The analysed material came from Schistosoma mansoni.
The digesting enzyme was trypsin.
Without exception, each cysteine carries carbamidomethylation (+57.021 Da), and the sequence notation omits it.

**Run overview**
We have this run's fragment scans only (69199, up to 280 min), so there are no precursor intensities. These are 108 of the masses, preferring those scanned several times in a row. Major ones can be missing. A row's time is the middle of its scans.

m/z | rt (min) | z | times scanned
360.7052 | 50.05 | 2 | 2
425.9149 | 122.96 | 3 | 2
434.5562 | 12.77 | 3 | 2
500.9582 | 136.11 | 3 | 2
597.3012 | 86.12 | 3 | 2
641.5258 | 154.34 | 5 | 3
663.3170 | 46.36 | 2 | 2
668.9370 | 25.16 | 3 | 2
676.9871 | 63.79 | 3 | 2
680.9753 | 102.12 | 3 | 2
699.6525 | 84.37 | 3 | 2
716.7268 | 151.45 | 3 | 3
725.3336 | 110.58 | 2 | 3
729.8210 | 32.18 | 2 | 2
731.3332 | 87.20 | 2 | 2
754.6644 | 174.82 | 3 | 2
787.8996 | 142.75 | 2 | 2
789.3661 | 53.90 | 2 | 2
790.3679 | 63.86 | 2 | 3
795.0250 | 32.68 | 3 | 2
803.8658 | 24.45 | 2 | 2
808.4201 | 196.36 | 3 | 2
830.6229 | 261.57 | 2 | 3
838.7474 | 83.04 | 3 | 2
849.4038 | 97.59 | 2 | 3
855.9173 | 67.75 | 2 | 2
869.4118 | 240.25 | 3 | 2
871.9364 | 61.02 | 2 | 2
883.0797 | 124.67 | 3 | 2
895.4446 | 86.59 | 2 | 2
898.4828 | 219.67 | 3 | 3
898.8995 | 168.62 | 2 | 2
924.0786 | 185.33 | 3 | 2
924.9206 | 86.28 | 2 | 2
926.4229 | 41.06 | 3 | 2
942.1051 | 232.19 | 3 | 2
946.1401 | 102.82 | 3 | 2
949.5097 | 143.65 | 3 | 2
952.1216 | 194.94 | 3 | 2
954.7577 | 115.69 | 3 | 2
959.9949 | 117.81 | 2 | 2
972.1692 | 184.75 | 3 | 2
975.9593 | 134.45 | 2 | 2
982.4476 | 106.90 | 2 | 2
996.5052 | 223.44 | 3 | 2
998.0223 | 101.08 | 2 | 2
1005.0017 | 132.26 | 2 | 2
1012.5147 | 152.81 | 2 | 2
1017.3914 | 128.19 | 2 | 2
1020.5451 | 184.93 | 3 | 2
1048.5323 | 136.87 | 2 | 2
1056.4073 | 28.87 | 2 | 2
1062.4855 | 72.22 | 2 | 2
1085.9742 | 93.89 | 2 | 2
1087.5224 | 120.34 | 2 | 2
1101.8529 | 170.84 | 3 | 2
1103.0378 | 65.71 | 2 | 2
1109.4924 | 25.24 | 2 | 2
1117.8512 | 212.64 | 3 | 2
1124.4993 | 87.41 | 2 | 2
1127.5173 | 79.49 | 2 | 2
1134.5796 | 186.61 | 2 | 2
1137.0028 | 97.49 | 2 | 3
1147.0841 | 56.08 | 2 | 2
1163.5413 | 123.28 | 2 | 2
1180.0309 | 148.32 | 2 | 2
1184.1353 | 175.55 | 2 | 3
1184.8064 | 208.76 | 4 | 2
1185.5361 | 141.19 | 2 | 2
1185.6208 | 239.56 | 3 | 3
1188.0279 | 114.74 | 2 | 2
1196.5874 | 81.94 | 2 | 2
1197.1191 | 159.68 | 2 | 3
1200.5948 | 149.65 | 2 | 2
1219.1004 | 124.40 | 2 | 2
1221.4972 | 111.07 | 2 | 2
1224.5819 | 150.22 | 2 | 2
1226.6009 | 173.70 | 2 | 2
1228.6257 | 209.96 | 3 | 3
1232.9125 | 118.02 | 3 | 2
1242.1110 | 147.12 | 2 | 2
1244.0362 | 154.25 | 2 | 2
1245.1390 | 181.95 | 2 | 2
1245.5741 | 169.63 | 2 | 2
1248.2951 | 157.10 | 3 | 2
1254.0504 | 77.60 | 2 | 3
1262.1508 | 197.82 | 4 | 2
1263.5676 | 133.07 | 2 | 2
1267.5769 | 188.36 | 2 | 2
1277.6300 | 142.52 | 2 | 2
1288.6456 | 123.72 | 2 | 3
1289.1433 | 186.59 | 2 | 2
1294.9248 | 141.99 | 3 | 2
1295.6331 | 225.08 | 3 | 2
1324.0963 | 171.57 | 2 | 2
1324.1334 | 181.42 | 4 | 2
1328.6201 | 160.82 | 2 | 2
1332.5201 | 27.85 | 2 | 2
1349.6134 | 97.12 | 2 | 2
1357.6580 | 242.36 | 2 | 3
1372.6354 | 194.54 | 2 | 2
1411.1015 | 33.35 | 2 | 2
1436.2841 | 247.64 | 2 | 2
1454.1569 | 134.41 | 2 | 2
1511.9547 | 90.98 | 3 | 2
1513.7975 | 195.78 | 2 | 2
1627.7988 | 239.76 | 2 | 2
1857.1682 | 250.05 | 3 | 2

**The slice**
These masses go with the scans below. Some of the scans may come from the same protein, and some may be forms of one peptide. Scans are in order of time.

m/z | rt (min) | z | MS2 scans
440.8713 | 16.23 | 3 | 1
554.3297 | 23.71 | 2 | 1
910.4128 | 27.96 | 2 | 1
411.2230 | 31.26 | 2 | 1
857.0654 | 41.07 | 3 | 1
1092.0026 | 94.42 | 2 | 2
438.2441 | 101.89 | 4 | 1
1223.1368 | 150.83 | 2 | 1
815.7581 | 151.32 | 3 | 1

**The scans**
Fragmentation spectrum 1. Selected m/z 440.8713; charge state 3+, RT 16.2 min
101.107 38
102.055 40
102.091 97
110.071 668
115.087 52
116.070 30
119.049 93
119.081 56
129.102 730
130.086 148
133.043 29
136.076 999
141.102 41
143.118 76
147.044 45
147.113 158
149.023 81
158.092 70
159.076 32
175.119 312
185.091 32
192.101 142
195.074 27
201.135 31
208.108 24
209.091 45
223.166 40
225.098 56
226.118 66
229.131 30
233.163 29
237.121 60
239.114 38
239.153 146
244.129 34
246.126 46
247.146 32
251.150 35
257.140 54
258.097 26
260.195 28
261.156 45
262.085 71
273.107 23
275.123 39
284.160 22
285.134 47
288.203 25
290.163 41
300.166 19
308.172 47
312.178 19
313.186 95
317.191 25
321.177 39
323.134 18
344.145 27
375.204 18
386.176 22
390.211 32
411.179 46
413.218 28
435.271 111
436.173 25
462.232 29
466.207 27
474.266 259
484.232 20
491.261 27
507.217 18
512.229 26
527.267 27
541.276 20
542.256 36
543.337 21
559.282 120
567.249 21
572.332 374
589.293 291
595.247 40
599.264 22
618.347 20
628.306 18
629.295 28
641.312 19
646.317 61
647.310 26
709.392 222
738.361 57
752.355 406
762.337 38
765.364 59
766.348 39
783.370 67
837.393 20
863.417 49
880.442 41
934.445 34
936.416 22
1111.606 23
Peaks accounted for: 147.11 [y1 +K], 261.16 [y2 +N], 375.20 [y3 +N], 462.23 [y4 +S], 559.28 [y5 +P], 646.32 [y6 +S], 783.37 [y7 +H], 762.34 [b6], 129.10 [y1-H2O], 130.09 [y1-NH3], 244.13 [y2-NH3], 541.28 [y5-H2O], 542.26 [y5-NH3], 628.31 [y6-H2O], 629.30 [y6-NH3], 765.36 [y7-H2O], 766.35 [y7-NH3], 237.12 [a2], 411.18 [internal CLH], 512.23 [internal TCLH], 101.11 [immonium K], 110.07 [immonium H], 133.04 [immonium C(cam)], 136.08 [immonium Y]
Call: YTCLHSPSNNK (0.99)
Protein: 200-kDa GPI-anchored surface glycoprotein (A0A3Q0KCT5)

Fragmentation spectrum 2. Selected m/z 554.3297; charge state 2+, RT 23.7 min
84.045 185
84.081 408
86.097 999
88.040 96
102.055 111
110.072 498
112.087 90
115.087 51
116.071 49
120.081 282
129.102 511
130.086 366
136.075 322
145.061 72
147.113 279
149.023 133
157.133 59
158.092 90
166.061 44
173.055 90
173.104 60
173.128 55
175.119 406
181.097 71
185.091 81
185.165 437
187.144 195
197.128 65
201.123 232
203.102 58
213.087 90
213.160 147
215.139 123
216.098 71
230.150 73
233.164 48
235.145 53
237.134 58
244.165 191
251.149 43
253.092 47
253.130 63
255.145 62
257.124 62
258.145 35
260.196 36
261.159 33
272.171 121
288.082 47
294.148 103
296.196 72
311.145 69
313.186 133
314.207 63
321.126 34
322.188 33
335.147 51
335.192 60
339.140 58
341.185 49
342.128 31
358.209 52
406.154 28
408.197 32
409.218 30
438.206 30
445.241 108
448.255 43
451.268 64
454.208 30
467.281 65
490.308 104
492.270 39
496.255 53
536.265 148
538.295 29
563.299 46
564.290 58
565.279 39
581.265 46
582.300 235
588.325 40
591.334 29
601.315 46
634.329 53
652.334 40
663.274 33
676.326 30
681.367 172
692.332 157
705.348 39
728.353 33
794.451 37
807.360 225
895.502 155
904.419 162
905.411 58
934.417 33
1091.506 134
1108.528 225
Peaks accounted for: 147.11 [y1 +K], 244.17 [y2 +P], 358.21 [y3 +N], 445.24 [y4 +S], 582.30 [y5 +H], 681.37 [y6 +V], 341.19 [y6²⁺], 794.45 [y7 +I], 895.50 [y8 +T], 448.26 [y8²⁺], 213.16 [b2 +VI], 314.21 [b3 +T], 129.10 [y1-H2O], 130.09 [y1-NH3], 564.29 [y5-H2O], 296.20 [b3-H2O], 185.17 [a2], 339.14 [internal HSN], 438.21 [internal VHSN], 451.27 [internal TIVH], 84.08 [immonium K-NH3], 86.10 [immonium L/I], 110.07 [immonium H]
Call: VITIVHSNPK (0.99)
Protein: 200-kDa GPI-anchored surface glycoprotein (A0A3Q0KCT5)

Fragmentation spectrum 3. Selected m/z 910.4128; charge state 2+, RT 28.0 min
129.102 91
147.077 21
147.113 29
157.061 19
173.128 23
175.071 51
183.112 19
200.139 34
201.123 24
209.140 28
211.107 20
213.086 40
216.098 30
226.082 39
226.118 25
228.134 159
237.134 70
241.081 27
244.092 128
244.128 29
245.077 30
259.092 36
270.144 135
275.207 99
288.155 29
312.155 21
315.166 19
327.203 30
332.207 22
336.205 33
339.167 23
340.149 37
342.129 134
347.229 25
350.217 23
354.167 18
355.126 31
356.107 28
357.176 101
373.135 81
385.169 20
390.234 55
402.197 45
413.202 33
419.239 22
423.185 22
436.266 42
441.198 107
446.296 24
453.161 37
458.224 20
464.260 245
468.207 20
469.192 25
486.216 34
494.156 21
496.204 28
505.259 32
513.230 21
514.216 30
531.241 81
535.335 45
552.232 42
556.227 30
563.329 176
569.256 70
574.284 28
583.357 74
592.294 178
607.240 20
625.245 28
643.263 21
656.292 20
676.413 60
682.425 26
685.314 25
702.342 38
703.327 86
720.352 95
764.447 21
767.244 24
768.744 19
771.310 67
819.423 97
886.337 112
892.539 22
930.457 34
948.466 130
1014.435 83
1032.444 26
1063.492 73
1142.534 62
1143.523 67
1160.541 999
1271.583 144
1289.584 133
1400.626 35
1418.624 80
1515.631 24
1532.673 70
Peaks accounted for: 147.11 [y1 +K], 275.21 [y2 +K], 390.23 [y3 +D], 505.26 [y4 +D], 592.29 [y5 +S], 720.35 [y6 +Q], 819.42 [y7 +V], 948.47 [y8 +E], 1063.49 [y9 +D], 1160.54 [y10 +P], 1289.58 [y11 +E], 1418.62 [y12 +E], 1532.67 [y13 +N], 175.07 [b2 +SS], 288.16 [b3 +L], 402.20 [b4 +N], 531.24 [b5 +E], 129.10 [y1-H2O], 574.28 [y5-H2O], 702.34 [y6-H2O], 703.33 [y6-NH3], 930.46 [y8-H2O], 1142.53 [y10-H2O], 1143.52 [y10-NH3], 1271.58 [y11-H2O], 1400.63 [y12-H2O], 1515.63 [y13-NH3], 157.06 [b2-H2O], 270.14 [b3-H2O], 385.17 [b4-NH3], 513.23 [b5-H2O], 514.22 [b5-NH3], 643.26 [b6-NH3], 147.08 [a2], 173.13 [internal SL-CO], 183.11 [internal SL-H2O], 200.14 [internal LN-CO], 201.12 [internal SL], 213.09 [internal PD], 216.10 [internal QS], 226.08 [internal NE-H2O], 228.13 [internal LN], 241.08 [internal EE-H2O], 244.09 [internal NE], 244.13 [internal DK], 245.08 [internal DE], 259.09 [internal EE], 315.17 [internal SLN], 339.17 [internal LNE-H2O], 342.13 [internal EPD], 355.13 [internal NEE-H2O], 357.18 [internal LNE], 373.14 [internal NEE], 441.20 [internal PDEV], 486.22 [internal LNEE], 569.26 [internal PDEVQ], 656.29 [internal PDEVQS]
Call: SSLNEEPDEVQSDDKK (0.99)
Protein: 200-kDa GPI-anchored surface glycoprotein (A0A3Q0KCT5)

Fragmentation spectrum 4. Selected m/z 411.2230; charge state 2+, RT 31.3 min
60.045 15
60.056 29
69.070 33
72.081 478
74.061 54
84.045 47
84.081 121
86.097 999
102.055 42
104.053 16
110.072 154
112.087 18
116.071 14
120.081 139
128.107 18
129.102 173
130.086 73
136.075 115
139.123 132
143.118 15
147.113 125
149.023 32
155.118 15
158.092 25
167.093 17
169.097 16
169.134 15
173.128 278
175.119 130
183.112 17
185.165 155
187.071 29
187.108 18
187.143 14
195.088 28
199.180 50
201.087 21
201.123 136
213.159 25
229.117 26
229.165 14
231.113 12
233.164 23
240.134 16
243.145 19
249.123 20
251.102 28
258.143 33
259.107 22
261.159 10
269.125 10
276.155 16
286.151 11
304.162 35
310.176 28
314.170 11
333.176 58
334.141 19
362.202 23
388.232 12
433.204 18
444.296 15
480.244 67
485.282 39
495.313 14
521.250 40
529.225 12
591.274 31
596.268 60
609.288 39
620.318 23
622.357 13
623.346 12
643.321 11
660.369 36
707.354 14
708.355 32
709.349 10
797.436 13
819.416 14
Peaks accounted for: 147.11 [y1 +K], 276.16 [y2 +E], 333.18 [y3 +G], 480.24 [y4 +F], 609.29 [y5 +E], 708.36 [y6 +V], 213.16 [b2 +IV], 129.10 [y1-H2O], 130.09 [y1-NH3], 258.14 [y2-H2O], 591.27 [y5-H2O], 185.17 [a2], 187.07 [internal GE], 201.12 [internal VE-CO], 229.12 [internal VE], 334.14 [internal EFG], 433.20 [internal VEFG], 72.08 [immonium V], 84.05 [immonium E-H2O], 84.08 [immonium K-NH3], 86.10 [immonium L/I], 102.06 [immonium E], 120.08 [immonium F]
Call: IVEFGEK (0.99)
Protein: 200-kDa GPI-anchored surface glycoprotein (A0A3Q0KCT5)

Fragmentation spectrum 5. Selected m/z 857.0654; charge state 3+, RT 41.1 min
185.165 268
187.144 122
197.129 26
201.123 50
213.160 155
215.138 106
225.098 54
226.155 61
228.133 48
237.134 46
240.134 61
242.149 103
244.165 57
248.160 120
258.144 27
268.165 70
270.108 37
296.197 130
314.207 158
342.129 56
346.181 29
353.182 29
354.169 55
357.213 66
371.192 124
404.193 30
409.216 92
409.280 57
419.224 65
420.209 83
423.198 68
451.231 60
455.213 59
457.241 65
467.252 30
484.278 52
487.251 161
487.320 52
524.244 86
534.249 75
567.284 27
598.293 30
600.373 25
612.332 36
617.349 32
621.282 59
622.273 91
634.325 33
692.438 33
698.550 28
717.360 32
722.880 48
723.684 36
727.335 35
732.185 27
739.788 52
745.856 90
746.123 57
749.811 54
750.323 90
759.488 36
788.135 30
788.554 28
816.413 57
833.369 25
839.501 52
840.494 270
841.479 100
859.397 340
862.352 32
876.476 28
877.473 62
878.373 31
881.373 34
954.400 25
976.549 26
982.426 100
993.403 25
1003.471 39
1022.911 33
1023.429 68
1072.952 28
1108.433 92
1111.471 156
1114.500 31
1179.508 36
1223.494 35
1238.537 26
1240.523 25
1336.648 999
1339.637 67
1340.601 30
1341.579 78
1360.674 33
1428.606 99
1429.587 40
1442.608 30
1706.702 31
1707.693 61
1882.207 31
Peaks accounted for: 248.16 [y2 +TK], 419.22 [y4 +GN], 534.25 [y5 +D], 621.28 [y6 +S], 750.32 [y7 +E], 878.37 [y8 +Q], 993.40 [y9 +D], 213.16 [b2 +VI], 314.21 [b3 +T], 296.20 [b3-H2O], 409.28 [b4-H2O], 722.88 [b13-H2O²⁺], 185.17 [a2]
Call: VITIVHSNPKDEENDQESDGNTK (0.90)
Protein: 200-kDa GPI-anchored surface glycoprotein (A0A3Q0KCT5)

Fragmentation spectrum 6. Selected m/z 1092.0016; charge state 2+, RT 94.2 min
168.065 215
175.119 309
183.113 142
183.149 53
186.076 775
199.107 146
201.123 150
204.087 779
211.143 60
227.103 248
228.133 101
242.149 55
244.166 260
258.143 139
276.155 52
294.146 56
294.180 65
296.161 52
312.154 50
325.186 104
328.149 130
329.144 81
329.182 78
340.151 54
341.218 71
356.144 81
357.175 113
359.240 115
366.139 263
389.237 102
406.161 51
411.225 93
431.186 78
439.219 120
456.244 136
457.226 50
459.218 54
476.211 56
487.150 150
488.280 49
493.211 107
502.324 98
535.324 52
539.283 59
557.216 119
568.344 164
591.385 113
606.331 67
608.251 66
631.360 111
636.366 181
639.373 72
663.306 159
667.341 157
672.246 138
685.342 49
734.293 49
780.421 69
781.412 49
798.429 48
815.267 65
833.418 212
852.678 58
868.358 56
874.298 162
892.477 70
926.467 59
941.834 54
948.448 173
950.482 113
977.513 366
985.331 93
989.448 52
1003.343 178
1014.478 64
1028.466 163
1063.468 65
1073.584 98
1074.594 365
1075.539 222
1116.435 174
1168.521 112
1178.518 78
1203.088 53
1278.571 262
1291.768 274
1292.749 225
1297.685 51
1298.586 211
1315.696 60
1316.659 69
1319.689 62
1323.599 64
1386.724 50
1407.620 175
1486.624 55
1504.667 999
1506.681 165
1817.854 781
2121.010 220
Peaks accounted for: 276.16 [y2 +EK], 389.24 [y3 +L], 502.32 [y4 +I], 631.36 [y5 +E], 833.42 [y7 +SD], 948.45 [y8 +D], 1063.47 [y9 +D], 1278.57 [y11 +TN], 1407.62 [y12 +E], 1504.67 [y13 +P], 201.12 [b2 +VT], 258.14 [y2-H2O], 183.11 [b2-H2O], 168.07 [oxonium HexNAc-2H2O], 186.08 [oxonium HexNAc-H2O], 204.09 [oxonium HexNAc], 366.14 [oxonium HexHexNAc], 1817.85 [Y0], 328.15 [internal PET], 557.22 [internal PETND], 672.25 [internal PETNDD]
Call: VTIPETNDDSDEILEK plus O-linked sugar of composition HexNAc1Hex1 (+365.132 Da), site not determined (0.90)
Protein: 200-kDa GPI-anchored surface glycoprotein (A0A3Q0KCT5)

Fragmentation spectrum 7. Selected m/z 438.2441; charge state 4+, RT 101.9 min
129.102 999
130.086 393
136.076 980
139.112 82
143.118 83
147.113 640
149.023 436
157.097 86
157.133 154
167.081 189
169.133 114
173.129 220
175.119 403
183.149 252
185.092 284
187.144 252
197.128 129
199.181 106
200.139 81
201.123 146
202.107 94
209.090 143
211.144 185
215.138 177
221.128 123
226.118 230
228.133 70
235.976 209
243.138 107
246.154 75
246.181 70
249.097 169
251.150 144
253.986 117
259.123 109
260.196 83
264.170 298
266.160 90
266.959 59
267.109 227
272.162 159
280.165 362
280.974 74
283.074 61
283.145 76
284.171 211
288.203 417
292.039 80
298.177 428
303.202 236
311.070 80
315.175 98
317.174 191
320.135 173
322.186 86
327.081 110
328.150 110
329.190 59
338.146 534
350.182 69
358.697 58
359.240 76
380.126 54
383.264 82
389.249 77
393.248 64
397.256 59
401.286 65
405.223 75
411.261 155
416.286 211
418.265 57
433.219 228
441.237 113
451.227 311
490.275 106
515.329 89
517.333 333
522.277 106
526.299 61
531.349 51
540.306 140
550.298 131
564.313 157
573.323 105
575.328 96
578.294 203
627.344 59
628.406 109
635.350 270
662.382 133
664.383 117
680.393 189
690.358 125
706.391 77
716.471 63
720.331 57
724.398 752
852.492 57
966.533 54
Peaks accounted for: 147.11 [y1 +K], 284.17 [y2 +H], 397.26 [y3 +L], 526.30 [y4 +E], 627.34 [y5 +T], 724.40 [y6 +P], 852.49 [y7 +K], 966.53 [y8 +N], 185.09 [b2 +PS], 298.18 [b3 +I], 411.26 [b4 +L], 540.31 [b5 +E], 129.10 [y1-H2O], 130.09 [y1-NH3], 266.16 [y2-H2O], 706.39 [y6-H2O], 167.08 [b2-H2O], 280.17 [b3-H2O], 393.25 [b4-H2O], 157.10 [a2], 383.26 [a4], 328.15 [internal PTE], 441.24 [internal PTEL], 578.29 [internal PTELH]
Call: PSILELMNKPTELHK (0.99)
Protein: 200-kDa GPI-anchored surface glycoprotein (A0A3Q0KCT5)

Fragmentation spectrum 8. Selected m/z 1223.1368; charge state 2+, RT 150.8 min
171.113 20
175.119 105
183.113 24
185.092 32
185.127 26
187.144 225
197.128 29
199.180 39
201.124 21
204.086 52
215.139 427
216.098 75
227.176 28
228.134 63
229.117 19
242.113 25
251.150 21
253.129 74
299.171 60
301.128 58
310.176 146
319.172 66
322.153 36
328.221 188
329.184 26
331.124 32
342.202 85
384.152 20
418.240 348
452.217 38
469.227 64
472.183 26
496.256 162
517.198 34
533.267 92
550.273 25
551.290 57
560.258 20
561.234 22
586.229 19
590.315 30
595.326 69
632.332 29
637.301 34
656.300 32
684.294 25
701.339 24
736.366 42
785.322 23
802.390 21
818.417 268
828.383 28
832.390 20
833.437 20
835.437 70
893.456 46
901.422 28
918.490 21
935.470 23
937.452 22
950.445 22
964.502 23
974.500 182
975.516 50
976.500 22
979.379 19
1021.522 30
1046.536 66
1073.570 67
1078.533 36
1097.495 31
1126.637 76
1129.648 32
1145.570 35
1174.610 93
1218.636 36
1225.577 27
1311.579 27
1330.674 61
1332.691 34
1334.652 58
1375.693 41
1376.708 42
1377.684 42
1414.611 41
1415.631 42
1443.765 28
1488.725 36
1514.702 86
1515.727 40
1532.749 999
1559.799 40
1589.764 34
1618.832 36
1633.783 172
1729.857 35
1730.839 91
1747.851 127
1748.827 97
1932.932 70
Peaks accounted for: 310.18 [y2 +YK], 496.26 [y3 +W], 595.33 [y4 +V], 1046.54 [y8], 1330.67 [y11 +GNL], 1443.77 [y12 +L], 215.14 [b2 +TL], 328.22 [b3 +I], 975.52 [b18²⁺], 197.13 [b2-H2O], 187.14 [a2], 299.17 [internal ANL], 342.20 [internal ILD]
Call: TLILDCTANLGNLHQSVVWYK (0.90)
Protein: 200-kDa GPI-anchored surface glycoprotein (A0A3Q0KCT5)

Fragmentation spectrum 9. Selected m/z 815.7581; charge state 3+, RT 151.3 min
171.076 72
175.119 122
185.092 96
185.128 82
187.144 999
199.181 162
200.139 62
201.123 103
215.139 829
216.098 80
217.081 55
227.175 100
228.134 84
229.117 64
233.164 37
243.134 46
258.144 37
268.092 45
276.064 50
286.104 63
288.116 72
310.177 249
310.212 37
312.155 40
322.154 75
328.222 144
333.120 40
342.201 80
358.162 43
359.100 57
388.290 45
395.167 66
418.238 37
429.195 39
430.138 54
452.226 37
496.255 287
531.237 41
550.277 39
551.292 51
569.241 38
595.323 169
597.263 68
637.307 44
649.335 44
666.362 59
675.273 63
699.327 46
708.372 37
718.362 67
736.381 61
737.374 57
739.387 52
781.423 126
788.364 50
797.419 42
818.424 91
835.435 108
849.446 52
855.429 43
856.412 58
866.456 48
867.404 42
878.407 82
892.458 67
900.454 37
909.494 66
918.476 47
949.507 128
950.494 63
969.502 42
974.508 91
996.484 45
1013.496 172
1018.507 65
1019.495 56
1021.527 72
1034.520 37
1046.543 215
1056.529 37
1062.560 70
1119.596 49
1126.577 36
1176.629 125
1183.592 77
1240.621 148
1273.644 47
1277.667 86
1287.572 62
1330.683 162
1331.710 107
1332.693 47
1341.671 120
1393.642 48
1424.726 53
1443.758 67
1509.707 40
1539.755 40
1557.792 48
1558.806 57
The same neutral mass as scan 8, in a different charge state and at about the same time. Recurring here: that scan's b2, b3, y2, y3, y4, y8, y11 and y12.
Peaks accounted for: 310.18 [y2 +YK], 496.26 [y3 +W], 595.32 [y4 +V], 781.42 [y6 +SV], 909.49 [y7 +Q], 1046.54 [y8 +H], 1273.64 [y10 +NL], 1330.68 [y11 +G], 1443.76 [y12 +L], 1557.79 [y13 +N], 215.14 [b2 +TL], 328.22 [b3 +I], 892.46 [y7-NH3], 310.21 [b3-H2O], 187.14 [a2], 333.12 [internal CTA], 342.20 [internal ILD], 452.23 [internal HQSV], 1558.81 [y13 13C]
Call: TLILDCTANLGNLHQSVVWYK (0.99)
Protein: 200-kDa GPI-anchored surface glycoprotein (A0A3Q0KCT5)

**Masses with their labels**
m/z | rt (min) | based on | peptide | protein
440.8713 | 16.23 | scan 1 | YTCLHSPSNNK | 200-kDa GPI-anchored surface glycoprotein (A0A3Q0KCT5)
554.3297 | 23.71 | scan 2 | VITIVHSNPK | 200-kDa GPI-anchored surface glycoprotein (A0A3Q0KCT5)
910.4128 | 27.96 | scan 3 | SSLNEEPDEVQSDDKK | 200-kDa GPI-anchored surface glycoprotein (A0A3Q0KCT5)
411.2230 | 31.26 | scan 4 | IVEFGEK | 200-kDa GPI-anchored surface glycoprotein (A0A3Q0KCT5)
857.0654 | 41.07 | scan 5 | VITIVHSNPKDEENDQESDGNTK | 200-kDa GPI-anchored surface glycoprotein (A0A3Q0KCT5)
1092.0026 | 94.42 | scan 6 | VTIPETNDDSDEILEK, carrying O-linked sugar of composition HexNAc1Hex1 (+365.132 Da) at an undetermined site | 200-kDa GPI-anchored surface glycoprotein (A0A3Q0KCT5)
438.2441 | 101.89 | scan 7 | PSILELMNKPTELHK | 200-kDa GPI-anchored surface glycoprotein (A0A3Q0KCT5)
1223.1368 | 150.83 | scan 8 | TLILDCTANLGNLHQSVVWYK | 200-kDa GPI-anchored surface glycoprotein (A0A3Q0KCT5)
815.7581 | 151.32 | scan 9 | TLILDCTANLGNLHQSVVWYK | 200-kDa GPI-anchored surface glycoprotein (A0A3Q0KCT5)

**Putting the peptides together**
- Scans 1, 2, 3, 4, 5, 6, 7, 8 and 9: 8 peptides of 200-kDa GPI-anchored surface glycoprotein (A0A3Q0KCT5). These scans cover residues 1178-1192, 1208-1214, 1282-1292, 1318-1338, 1479-1501, 1598-1613 and 1638-1653 of its 1679 residues.